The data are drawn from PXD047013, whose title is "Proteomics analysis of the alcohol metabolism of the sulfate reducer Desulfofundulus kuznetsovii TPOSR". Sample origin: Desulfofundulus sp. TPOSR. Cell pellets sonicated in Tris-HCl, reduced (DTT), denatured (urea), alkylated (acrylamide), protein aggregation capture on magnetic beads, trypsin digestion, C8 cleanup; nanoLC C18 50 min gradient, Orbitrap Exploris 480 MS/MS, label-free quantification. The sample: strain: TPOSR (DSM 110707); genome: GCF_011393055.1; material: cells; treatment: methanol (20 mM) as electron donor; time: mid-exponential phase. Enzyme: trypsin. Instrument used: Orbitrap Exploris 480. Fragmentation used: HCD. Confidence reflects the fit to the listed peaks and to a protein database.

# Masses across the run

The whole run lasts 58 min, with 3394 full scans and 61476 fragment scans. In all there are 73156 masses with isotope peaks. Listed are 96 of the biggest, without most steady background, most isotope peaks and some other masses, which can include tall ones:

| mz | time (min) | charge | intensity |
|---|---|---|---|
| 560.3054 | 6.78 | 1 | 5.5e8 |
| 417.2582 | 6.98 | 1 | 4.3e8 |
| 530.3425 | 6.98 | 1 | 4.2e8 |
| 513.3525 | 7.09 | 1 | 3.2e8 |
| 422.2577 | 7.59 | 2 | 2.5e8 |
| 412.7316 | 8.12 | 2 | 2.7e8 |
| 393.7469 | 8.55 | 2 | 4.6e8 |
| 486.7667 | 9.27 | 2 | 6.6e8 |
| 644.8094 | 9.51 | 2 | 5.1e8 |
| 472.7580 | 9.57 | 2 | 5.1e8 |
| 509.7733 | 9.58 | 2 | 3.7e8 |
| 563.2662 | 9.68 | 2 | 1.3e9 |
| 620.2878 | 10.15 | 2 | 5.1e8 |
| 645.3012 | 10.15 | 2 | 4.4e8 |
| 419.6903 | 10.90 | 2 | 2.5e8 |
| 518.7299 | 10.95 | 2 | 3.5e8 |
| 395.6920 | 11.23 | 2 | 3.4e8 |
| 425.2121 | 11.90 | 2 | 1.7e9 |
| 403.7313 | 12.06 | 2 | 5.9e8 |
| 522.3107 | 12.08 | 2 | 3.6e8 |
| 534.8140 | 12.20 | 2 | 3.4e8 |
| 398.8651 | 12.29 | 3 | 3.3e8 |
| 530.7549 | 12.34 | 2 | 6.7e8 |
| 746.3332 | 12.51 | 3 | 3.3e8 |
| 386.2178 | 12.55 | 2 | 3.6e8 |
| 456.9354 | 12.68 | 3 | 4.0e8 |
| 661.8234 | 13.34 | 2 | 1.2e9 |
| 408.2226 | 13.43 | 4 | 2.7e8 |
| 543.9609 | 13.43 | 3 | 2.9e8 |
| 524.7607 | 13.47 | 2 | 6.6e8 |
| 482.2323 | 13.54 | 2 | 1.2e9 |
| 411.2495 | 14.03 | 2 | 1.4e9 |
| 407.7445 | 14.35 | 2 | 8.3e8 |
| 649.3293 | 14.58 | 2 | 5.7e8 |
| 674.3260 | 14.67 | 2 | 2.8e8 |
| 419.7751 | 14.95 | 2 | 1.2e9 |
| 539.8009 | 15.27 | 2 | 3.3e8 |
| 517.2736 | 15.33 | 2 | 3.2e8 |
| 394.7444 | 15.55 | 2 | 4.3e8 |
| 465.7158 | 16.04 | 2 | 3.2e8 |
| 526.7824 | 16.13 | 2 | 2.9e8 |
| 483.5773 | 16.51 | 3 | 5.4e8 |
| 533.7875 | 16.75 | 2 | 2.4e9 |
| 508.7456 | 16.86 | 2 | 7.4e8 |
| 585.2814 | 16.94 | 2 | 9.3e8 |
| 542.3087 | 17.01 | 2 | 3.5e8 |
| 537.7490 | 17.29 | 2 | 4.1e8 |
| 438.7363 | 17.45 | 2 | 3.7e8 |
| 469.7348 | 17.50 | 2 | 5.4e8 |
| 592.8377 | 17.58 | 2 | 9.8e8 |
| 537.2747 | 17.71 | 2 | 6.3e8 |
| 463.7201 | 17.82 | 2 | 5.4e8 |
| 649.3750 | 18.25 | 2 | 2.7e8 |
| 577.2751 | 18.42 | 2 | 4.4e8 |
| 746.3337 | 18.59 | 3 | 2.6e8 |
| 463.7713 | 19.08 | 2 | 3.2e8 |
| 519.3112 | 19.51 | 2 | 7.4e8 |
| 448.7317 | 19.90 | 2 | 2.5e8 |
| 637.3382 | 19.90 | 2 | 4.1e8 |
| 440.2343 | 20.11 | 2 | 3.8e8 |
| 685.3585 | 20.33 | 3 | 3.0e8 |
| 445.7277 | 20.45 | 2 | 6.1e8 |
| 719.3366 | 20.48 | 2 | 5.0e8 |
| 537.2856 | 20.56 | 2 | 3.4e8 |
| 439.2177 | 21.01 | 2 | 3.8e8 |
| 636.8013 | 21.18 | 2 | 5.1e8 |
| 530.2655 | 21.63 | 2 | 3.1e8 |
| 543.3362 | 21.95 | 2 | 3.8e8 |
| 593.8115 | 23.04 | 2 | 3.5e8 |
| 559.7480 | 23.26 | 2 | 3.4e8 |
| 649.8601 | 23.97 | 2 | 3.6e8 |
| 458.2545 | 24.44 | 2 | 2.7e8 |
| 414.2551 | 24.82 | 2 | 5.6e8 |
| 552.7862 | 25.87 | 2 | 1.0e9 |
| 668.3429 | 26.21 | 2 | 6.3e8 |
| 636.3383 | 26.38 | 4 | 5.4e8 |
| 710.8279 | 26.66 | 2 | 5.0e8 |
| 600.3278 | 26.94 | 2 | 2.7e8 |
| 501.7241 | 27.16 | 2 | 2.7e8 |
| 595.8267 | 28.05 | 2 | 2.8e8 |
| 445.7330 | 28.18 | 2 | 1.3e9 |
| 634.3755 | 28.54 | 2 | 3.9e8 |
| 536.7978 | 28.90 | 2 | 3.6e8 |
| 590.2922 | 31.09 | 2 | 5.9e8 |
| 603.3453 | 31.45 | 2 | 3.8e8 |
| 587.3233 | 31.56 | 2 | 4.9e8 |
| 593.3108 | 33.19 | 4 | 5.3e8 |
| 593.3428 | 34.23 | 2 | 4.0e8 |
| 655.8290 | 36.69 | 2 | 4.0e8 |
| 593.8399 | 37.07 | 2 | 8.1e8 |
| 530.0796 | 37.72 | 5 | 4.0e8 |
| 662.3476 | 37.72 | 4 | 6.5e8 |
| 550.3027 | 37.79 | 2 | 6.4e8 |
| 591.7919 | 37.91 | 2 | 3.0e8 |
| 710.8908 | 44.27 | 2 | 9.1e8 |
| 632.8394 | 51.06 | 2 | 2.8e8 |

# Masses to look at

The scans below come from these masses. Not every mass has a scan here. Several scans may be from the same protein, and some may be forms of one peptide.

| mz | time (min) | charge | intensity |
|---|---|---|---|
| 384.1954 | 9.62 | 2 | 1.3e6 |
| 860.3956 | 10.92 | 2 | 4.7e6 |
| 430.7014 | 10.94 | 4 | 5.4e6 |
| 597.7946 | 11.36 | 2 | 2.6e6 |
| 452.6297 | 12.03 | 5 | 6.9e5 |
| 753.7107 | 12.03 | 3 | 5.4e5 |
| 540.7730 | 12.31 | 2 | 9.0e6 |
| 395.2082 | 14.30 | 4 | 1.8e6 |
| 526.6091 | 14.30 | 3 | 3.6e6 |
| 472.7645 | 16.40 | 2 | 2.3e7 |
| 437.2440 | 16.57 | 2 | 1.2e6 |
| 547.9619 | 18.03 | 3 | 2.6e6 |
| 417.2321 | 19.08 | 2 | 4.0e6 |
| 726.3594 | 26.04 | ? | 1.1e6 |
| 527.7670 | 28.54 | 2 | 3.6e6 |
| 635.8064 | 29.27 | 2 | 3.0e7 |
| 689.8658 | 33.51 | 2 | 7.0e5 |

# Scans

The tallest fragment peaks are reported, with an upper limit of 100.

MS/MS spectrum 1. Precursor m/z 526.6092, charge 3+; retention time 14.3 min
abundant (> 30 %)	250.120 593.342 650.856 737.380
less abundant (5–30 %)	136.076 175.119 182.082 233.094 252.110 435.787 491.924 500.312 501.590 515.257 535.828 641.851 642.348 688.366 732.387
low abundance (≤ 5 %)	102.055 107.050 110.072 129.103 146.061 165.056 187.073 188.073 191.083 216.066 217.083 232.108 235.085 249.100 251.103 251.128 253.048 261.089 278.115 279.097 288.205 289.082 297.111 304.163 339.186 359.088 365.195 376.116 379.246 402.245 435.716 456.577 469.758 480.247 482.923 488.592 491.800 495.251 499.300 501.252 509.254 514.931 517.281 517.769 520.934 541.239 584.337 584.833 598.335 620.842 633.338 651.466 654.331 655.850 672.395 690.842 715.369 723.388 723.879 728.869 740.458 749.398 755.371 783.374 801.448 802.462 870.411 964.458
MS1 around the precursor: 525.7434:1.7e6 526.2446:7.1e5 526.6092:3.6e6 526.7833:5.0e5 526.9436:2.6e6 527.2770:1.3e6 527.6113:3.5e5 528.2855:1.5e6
Matches:
#1 NYDDAELAKRNLR | 0.99
Source protein: Formate--tetrahydrofolate ligase (fhs, A0A1M6DXT7, Desulfofundulus thermosubterraneus)
Identified fragments: 175.119 y_1, 288.205 y_2, 402.245 y_3, 379.246 y_6 2+, 435.787 y_7 2+, 500.312 y_8 2+, 535.828 y_9 2+, 593.342 y_10 2+, 650.856 y_11 2+, 732.387 y_12 2+, 488.592 y_12 3+, 278.115 b_2, 740.458 y_6-NH3, 491.800 y_8-NH3 2+, 584.337 y_10-H2O 2+, 584.833 y_10-NH3 2+, 641.851 y_11-H2O 2+, 642.348 y_11-NH3 2+, 723.388 y_12-H2O 2+, 723.879 y_12-NH3 2+, 261.089 b_2-NH3, 376.116 b_3-NH3, 250.120 a_2, 520.934 parent-NH3 3+, 187.073 internal-DA, 251.103 internal-YD-CO, 279.097 internal-YD, 102.055 E immonium, 136.076 Y immonium

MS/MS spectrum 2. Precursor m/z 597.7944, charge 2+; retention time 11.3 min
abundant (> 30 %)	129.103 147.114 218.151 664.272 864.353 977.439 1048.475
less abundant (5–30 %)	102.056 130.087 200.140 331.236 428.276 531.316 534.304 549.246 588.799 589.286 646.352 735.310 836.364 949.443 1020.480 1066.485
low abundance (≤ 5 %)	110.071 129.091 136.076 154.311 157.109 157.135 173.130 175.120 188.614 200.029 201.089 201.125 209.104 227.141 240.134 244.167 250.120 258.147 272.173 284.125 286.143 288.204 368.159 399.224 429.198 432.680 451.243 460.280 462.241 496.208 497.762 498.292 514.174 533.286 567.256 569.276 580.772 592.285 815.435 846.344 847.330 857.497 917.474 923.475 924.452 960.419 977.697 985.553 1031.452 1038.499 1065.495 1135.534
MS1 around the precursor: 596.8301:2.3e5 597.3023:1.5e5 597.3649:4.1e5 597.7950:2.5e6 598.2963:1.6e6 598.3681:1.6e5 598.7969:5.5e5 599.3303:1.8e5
Matches:
#1 RNYDDAELAK | 0.99
Source protein: Formate--tetrahydrofolate ligase (fhs, A0A1M6DXT7, Desulfofundulus thermosubterraneus)
Identified fragments: 147.114 y_1, 218.151 y_2, 331.236 y_3, 460.280 y_4, 531.316 y_5, 549.246 b_4, 664.272 b_5, 735.310 b_6, 368.159 b_6 2+, 864.353 b_7, 432.680 b_7 2+, 977.439 b_8, 1048.475 b_9, 129.103 y_1-H2O, 130.087 y_1-NH3, 200.140 y_2-H2O, 201.125 y_2-NH3, 846.344 b_7-H2O, 847.330 b_7-NH3, 960.419 b_8-NH3, 1031.452 b_9-NH3, 836.364 a_7, 949.443 a_8, 1020.480 a_9, 589.286 parent-NH3 2+, 201.089 internal-AE, 429.198 internal-DAEL, 102.056 E immonium, 136.076 Y immonium

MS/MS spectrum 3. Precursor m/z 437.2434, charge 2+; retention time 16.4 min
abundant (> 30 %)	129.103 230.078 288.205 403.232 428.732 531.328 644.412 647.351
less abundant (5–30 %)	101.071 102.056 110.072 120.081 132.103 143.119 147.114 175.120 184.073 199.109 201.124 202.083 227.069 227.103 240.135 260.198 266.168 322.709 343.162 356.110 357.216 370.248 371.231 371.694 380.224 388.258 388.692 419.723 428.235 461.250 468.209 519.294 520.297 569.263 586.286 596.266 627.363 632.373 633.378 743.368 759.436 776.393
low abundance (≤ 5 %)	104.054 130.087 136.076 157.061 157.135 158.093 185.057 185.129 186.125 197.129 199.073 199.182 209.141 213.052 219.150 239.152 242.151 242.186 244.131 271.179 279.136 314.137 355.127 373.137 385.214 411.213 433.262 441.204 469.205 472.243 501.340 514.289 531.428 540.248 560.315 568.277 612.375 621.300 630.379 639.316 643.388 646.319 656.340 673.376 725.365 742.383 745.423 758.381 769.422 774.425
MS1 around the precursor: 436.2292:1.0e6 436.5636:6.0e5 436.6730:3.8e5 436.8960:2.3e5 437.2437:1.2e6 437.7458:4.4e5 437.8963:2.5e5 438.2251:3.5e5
Matches:
#1 NDLKDLR | 0.90
Source protein: Formate--tetrahydrofolate ligase (fhs, A0A1M6DXT7, Desulfofundulus thermosubterraneus)
Identified fragments: 175.120 y_1, 288.205 y_2, 403.232 y_3, 531.328 y_4, 266.168 y_4 2+, 644.412 y_5, 322.709 y_5 2+, 759.436 y_6, 380.224 y_6 2+, 230.078 b_2, 343.162 b_3, 586.286 b_5, 158.093 y_1-NH3, 271.179 y_2-NH3, 213.052 b_2-NH3, 568.277 b_5-H2O, 569.263 b_5-NH3, 202.083 a_2, 428.732 parent-NH3 2+, 242.186 internal-LK, 244.131 internal-KD, 357.216 internal-DLK, 472.243 internal-DLKD

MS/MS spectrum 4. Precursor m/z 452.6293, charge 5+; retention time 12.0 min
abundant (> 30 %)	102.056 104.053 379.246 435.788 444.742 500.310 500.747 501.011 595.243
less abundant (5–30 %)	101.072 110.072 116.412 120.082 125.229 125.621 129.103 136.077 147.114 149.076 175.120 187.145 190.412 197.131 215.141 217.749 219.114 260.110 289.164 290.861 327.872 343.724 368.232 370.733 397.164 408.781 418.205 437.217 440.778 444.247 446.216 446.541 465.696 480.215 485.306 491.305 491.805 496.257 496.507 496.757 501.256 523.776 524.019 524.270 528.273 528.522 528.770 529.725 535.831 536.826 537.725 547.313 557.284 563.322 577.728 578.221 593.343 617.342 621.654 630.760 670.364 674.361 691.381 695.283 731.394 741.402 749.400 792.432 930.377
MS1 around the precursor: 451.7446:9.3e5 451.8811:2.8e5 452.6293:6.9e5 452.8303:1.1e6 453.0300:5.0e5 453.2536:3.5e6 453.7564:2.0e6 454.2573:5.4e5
Against scan 1, the neutral mass is about 681.30 Da heavier. Shared peaks include scan 1's y_1, y_6 2+, y_7 2+, y_8 2+, y_9 2+ and y_10 2+.
Matches:
#1 MQHERNYDDAELAKRNLR | 0.99
Source protein: Formate--tetrahydrofolate ligase (fhs, A0A1M6DXT7, Desulfofundulus thermosubterraneus)
Identified fragments: 175.120 y_1, 343.724 y_5 2+, 379.246 y_6 2+, 435.788 y_7 2+, 290.861 y_7 3+, 500.310 y_8 2+, 535.831 y_9 2+, 593.343 y_10 2+, 621.654 y_15 3+, 260.110 b_2, 397.164 b_3, 480.215 b_7 2+, 537.725 b_8 2+, 595.243 b_9 2+, 630.760 b_10 2+, 695.283 b_11 2+, 370.733 y_6-NH3 2+, 491.305 y_8-H2O 2+, 101.072 Q immonium, 102.056 E immonium, 104.053 M immonium, 110.072 H immonium, 136.077 Y immonium

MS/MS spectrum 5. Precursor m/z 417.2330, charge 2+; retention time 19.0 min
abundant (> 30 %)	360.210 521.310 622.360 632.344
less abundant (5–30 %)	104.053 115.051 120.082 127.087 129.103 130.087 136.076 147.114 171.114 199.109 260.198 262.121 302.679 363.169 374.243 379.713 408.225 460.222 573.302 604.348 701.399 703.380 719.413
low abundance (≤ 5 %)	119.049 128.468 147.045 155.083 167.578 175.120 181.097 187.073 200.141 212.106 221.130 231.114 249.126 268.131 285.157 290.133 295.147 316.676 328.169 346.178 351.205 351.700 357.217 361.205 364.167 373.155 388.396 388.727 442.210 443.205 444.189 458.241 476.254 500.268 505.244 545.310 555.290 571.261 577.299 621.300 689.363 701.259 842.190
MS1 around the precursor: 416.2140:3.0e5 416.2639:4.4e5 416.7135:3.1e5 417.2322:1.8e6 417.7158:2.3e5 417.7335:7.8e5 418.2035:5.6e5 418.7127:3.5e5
Matches:
#1 GGPTFNIK | 0.99
Source protein: Formate--tetrahydrofolate ligase (fhs, A0A1M6DXT7, Desulfofundulus thermosubterraneus)
Identified fragments: 147.114 y_1, 260.198 y_2, 374.243 y_3, 521.310 y_4, 622.360 y_5, 719.413 y_6, 360.210 y_6 2+, 115.051 b_2, 212.106 b_3, 460.222 b_5, 129.103 y_1-H2O, 130.087 y_1-NH3, 357.217 y_3-NH3, 604.348 y_5-H2O, 302.679 y_5-H2O 2+, 701.399 y_6-H2O, 351.205 y_6-H2O 2+, 351.700 y_6-NH3 2+, 379.713 y_7-H2O 2+, 442.210 b_5-H2O, 408.225 parent-H2O 2+, 127.087 internal-GP-CO, 155.083 internal-GP, 171.114 internal-PT-CO, 181.097 internal-PT-H2O, 199.109 internal-PT, 221.130 internal-TF-CO, 231.114 internal-TF-H2O, 249.126 internal-TF, 262.121 internal-FN, 328.169 internal-PTF-H2O, 346.178 internal-PTF, 363.169 internal-TFN, 476.254 internal-TFNI, 120.082 F immonium

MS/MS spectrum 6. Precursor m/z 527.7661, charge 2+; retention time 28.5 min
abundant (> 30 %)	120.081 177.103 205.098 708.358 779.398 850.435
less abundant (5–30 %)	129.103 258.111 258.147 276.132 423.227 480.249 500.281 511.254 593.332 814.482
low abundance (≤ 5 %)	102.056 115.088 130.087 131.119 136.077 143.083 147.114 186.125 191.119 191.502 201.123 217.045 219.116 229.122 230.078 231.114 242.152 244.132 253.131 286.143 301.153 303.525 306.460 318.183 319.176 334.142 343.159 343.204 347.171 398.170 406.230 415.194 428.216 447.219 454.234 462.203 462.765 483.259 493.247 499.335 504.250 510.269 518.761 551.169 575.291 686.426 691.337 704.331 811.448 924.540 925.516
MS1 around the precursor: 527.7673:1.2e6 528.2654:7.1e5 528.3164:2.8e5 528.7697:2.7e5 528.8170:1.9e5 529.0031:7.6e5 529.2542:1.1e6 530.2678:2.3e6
Matches:
#1 GFAADIGFEK | 0.99
Source protein: Formate--tetrahydrofolate ligase (fhs, A0A1M6DXT7, Desulfofundulus thermosubterraneus)
Identified fragments: 147.114 y_1, 423.227 y_3, 480.249 y_4, 593.332 y_5, 708.358 y_6, 779.398 y_7, 850.435 y_8, 205.098 b_2, 276.132 b_3, 347.171 b_4, 462.203 b_5, 575.291 b_6, 129.103 y_1-H2O, 130.087 y_1-NH3, 258.147 y_2-H2O, 691.337 y_6-NH3, 177.103 a_2, 319.176 a_4, 518.761 parent-H2O 2+, 115.088 internal-AA-CO, 143.083 internal-AA, 191.119 internal-FA-CO, 201.123 internal-DI-CO, 219.116 internal-FA, 229.122 internal-DI, 258.111 internal-AAD, 286.143 internal-DIG, 318.183 internal-IGF, 334.142 internal-GFE, 102.056 E immonium, 120.081 F immonium

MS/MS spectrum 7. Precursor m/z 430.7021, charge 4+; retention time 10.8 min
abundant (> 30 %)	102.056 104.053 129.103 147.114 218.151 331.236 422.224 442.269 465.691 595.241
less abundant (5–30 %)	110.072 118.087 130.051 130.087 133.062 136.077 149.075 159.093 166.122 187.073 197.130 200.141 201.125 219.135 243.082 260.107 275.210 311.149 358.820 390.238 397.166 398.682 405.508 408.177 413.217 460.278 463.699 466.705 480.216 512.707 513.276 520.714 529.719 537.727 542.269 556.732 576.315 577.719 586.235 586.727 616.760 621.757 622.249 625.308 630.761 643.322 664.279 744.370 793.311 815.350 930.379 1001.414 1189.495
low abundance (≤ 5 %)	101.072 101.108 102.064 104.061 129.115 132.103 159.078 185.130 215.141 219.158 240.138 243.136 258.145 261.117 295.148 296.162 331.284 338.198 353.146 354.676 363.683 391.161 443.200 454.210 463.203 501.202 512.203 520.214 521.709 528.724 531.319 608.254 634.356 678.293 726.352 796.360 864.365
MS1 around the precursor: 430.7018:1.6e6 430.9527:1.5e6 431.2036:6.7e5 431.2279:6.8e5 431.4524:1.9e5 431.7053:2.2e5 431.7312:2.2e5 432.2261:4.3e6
Compared with scan 2, this peptide measures about 525.21 Da heavier. Shared peaks include scan 2's y_1, y_2, y_3, y_4 and y_5. Moved by the same mass, divided by the ion's charge: scan 2's b_6 2+ to 630.761 (b_10 2+ here).
Matches:
#1 MQHERNYDDAELAK | 0.99
Source protein: Formate--tetrahydrofolate ligase (fhs, A0A1M6DXT7, Desulfofundulus thermosubterraneus)
Identified fragments: 147.114 y_1, 218.151 y_2, 331.236 y_3, 166.122 y_3 2+, 460.278 y_4, 531.319 y_5, 260.107 b_2, 397.166 b_3, 796.360 b_6, 398.682 b_6 2+, 480.216 b_7 2+, 537.727 b_8 2+, 358.820 b_8 3+, 595.241 b_9 2+, 630.761 b_10 2+, 129.103 y_1-H2O, 130.087 y_1-NH3, 200.141 y_2-H2O, 201.125 y_2-NH3, 442.269 y_4-H2O, 454.210 y_8-NH3 2+, 243.082 b_2-NH3, 528.724 b_8-H2O 2+, 586.235 b_9-H2O 2+, 586.727 b_9-NH3 2+, 621.757 b_10-H2O 2+, 622.249 b_10-NH3 2+, 159.078 internal-DA-CO, 185.130 internal-LA, 187.073 internal-DA, 215.141 internal-EL-CO, 243.136 internal-EL, 101.072 Q immonium, 101.108 K immonium, 102.056 E immonium, 104.053 M immonium, 110.072 H immonium, 129.115 R immonium, 136.077 Y immonium

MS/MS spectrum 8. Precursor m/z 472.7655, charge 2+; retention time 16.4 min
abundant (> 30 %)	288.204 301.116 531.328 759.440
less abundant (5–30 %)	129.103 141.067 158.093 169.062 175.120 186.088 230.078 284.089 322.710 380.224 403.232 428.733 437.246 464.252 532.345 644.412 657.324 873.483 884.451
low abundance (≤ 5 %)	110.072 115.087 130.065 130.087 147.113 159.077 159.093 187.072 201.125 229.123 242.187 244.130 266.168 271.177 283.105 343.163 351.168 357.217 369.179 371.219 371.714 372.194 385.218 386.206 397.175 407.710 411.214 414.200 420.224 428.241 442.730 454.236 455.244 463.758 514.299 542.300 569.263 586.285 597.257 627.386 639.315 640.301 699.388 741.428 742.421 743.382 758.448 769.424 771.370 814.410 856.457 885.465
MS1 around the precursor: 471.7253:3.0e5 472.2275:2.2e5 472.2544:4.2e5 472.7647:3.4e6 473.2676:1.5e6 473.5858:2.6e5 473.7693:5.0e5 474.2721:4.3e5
Relative to scan 3, this peptide measures about 71.04 Da heavier. Shared peaks include that scan's y_2, y_3, y_4, y_4 2+, y_5, y_5 2+, y_6 and y_6 2+. Shifted by that mass: that scan's b_2 to 301.116 (b_3 here), b_3 to 414.200 (b_4 here), b_5 to 657.324 (b_6 here).
Matches:
#1 ANDLKDLR | 0.99
Source protein: Formate--tetrahydrofolate ligase (fhs, A0A1M6DXT7, Desulfofundulus thermosubterraneus)
Identified fragments: 175.120 y_1, 288.204 y_2, 403.232 y_3, 531.328 y_4, 266.168 y_4 2+, 644.412 y_5, 322.710 y_5 2+, 759.440 y_6, 380.224 y_6 2+, 873.483 y_7, 437.246 y_7 2+, 186.088 b_2, 301.116 b_3, 414.200 b_4, 542.300 b_5, 657.324 b_6, 271.177 y_2-NH3, 385.218 y_3-H2O, 386.206 y_3-NH3, 514.299 y_4-NH3, 627.386 y_5-NH3, 741.428 y_6-H2O, 371.219 y_6-H2O 2+, 371.714 y_6-NH3 2+, 856.457 y_7-NH3, 428.241 y_7-H2O 2+, 428.733 y_7-NH3 2+, 169.062 b_2-NH3, 283.105 b_3-H2O, 284.089 b_3-NH3, 397.175 b_4-NH3, 639.315 b_6-H2O, 640.301 b_6-NH3, 158.093 a_2, 463.758 parent-H2O 2+, 464.252 parent-NH3 2+, 230.078 internal-ND, 242.187 internal-LK, 244.130 internal-KD, 343.163 internal-NDL, 357.217 internal-DLK

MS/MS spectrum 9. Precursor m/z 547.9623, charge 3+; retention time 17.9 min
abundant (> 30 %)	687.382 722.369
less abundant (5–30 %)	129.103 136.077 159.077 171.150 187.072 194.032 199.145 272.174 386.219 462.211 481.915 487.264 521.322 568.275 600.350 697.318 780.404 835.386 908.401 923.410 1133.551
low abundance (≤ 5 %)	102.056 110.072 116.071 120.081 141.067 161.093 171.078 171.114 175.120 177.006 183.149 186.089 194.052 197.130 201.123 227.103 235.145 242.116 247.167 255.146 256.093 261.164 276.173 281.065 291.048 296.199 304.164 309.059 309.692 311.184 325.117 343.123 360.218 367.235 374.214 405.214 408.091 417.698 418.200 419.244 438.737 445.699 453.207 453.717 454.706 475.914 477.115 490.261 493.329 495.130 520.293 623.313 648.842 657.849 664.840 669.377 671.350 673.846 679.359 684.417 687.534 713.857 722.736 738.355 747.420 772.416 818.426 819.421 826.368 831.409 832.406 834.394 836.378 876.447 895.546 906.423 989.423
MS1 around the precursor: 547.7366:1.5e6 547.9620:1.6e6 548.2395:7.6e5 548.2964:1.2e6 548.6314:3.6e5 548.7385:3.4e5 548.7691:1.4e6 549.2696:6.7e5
Matches:
#1 VVPGRPIPEEYTRE | 0.99
Source protein: Formate--tetrahydrofolate ligase (fhs, A0A1M6DXT7, Desulfofundulus thermosubterraneus)
Identified fragments: 304.164 y_2, 405.214 y_3, 568.275 y_4, 697.318 y_5, 826.368 y_6, 923.410 y_7, 462.211 y_7 2+, 1133.551 y_9, 673.846 y_11 2+, 722.369 y_12 2+, 481.915 y_12 3+, 199.145 b_2, 296.199 b_3, 453.207 y_7-H2O 2+, 664.840 y_11-H2O 2+, 713.857 y_12-NH3 2+, 171.150 a_2, 311.184 internal-PGR, 521.322 internal-PGRPI, 102.056 E immonium, 136.077 Y immonium

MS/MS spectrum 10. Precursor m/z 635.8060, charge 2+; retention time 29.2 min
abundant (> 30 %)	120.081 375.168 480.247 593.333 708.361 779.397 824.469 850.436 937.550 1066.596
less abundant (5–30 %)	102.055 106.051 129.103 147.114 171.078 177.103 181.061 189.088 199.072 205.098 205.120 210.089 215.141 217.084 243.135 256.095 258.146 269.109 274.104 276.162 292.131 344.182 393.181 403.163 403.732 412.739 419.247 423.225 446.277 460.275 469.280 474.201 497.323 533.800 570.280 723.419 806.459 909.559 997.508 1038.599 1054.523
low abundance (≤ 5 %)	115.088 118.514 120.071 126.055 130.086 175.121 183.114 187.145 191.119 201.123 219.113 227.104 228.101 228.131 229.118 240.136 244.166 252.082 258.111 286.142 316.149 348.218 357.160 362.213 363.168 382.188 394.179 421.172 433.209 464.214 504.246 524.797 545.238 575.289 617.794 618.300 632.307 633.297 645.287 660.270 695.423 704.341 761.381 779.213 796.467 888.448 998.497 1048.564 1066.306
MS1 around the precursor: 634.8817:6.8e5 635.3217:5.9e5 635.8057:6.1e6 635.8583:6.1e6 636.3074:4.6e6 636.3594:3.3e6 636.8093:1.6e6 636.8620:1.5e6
Relative to scan 6, the neutral mass is about 216.08 Da heavier. Shared peaks include scan 6's y_1, y_3, y_4, y_5, y_6, y_7 and y_8. Shifted by that mass: scan 6's b_2 to 421.172 (b_4 here).
Matches:
#1 ESGFAADIGFEK | 0.99
Source protein: Formate--tetrahydrofolate ligase (fhs, A0A1M6DXT7, Desulfofundulus thermosubterraneus)
Identified fragments: 147.114 y_1, 423.225 y_3, 480.247 y_4, 593.333 y_5, 708.361 y_6, 779.397 y_7, 850.436 y_8, 997.508 y_9, 1054.523 y_10, 217.084 b_2, 274.104 b_3, 421.172 b_4, 129.103 y_1-H2O, 130.086 y_1-NH3, 258.146 y_2-H2O, 761.381 y_7-H2O, 199.072 b_2-H2O, 256.095 b_3-H2O, 403.163 b_4-H2O, 474.201 b_5-H2O, 545.238 b_6-H2O, 660.270 b_7-H2O, 102.055 a_1, 189.088 a_2, 393.181 a_4, 177.103 internal-GF-CO, 191.119 internal-FA-CO, 201.123 internal-DI-CO, 205.098 internal-GF, 219.113 internal-FA, 229.118 internal-DI, 258.111 internal-AAD, 286.142 internal-DIG, 292.131 internal-SGF, 363.168 internal-SGFA, 433.209 internal-DIGF, 120.081 F immonium

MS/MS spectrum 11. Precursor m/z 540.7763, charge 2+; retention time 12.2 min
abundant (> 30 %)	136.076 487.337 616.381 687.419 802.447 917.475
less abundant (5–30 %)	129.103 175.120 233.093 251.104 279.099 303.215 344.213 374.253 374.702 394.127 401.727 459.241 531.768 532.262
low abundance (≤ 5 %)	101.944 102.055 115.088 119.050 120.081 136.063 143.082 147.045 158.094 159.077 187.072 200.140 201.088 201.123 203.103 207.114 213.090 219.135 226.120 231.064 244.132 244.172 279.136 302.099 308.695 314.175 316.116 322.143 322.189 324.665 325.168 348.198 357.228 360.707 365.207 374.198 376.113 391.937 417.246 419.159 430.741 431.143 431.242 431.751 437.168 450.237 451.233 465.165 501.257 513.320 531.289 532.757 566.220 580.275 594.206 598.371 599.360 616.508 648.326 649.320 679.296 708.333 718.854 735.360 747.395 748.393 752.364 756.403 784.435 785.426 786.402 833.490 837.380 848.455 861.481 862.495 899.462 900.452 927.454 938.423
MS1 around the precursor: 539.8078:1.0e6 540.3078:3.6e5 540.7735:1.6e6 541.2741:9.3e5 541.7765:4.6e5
Matches:
#1 YDDAELAKR | 0.90
Source protein: Formate--tetrahydrofolate ligase (fhs, A0A1M6DXT7, Desulfofundulus thermosubterraneus)
Identified fragments: 175.120 y_1, 303.215 y_2, 374.253 y_3, 487.337 y_4, 244.172 y_4 2+, 616.381 y_5, 308.695 y_5 2+, 687.419 y_6, 344.213 y_6 2+, 802.447 y_7, 401.727 y_7 2+, 917.475 y_8, 459.241 y_8 2+, 279.099 b_2, 394.127 b_3, 465.165 b_4, 594.206 b_5, 158.094 y_1-NH3, 357.228 y_3-NH3, 598.371 y_5-H2O, 599.360 y_5-NH3, 784.435 y_7-H2O, 785.426 y_7-NH3, 899.462 y_8-H2O, 900.452 y_8-NH3, 450.237 y_8-H2O 2+, 376.113 b_3-H2O, 251.104 a_2, 437.168 a_4, 531.768 parent-H2O 2+, 532.262 parent-NH3 2+, 159.077 internal-DA-CO, 187.072 internal-DA, 200.140 internal-AK, 201.088 internal-AE, 231.064 internal-DD, 302.099 internal-DDA, 314.175 internal-AEL, 316.116 internal-DAE, 431.143 internal-DDAE, 102.055 E immonium, 136.076 Y immonium

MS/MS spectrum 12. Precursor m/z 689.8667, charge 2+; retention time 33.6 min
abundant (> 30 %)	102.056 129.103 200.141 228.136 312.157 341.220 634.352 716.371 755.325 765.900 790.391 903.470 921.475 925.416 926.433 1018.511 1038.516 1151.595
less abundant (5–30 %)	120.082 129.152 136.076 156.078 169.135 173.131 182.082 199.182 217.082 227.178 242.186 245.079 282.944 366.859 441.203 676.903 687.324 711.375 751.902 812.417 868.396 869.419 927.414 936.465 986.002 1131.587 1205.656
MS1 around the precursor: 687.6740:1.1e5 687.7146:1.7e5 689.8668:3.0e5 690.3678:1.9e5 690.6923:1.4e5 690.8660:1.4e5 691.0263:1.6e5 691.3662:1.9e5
Matches:
#1 NIIIGIGGRMDGY | 0.99
Source protein: Formate--tetrahydrofolate ligase (fhs, A0A1M6DXT7, Desulfofundulus thermosubterraneus)
Identified fragments: 182.082 y_1, 755.325 y_7, 868.396 y_8, 925.416 y_9, 1038.516 y_10, 1151.595 y_11, 228.136 b_2, 341.220 b_3, 200.141 a_2, 136.076 Y immonium

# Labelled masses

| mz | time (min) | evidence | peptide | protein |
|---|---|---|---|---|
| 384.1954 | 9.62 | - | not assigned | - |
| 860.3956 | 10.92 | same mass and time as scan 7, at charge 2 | MQHERNYDDAELAK | fhs |
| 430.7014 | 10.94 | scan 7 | MQHERNYDDAELAK | fhs |
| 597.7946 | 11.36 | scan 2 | RNYDDAELAK | fhs |
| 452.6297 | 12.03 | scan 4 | MQHERNYDDAELAKRNLR | fhs |
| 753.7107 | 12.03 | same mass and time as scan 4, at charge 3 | MQHERNYDDAELAKRNLR | fhs |
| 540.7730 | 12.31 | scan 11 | YDDAELAKR | fhs |
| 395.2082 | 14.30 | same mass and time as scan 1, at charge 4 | NYDDAELAKRNLR | fhs |
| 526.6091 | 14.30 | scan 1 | NYDDAELAKRNLR | fhs |
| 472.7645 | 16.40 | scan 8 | ANDLKDLR | fhs |
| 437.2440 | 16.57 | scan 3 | NDLKDLR | fhs |
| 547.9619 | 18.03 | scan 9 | VVPGRPIPEEYTRE | fhs |
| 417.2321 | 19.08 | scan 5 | GGPTFNIK | fhs |
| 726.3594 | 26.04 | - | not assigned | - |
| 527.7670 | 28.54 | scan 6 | GFAADIGFEK | fhs |
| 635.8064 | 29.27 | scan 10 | ESGFAADIGFEK | fhs |
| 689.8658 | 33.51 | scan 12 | NIIIGIGGRMDGY | fhs |

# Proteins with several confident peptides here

- Scans 1, 2, 3, 4, 5, 6, 7, 8, 9, 10, 11 and 12: 12 peptides of Formate--tetrahydrofolate ligase (fhs, A0A1M6DXT7, Desulfofundulus thermosubterraneus). These scans cover residues 106-113, 156-173, 197-209, 230-237, 319-330 and 364-377 of its 586 residues.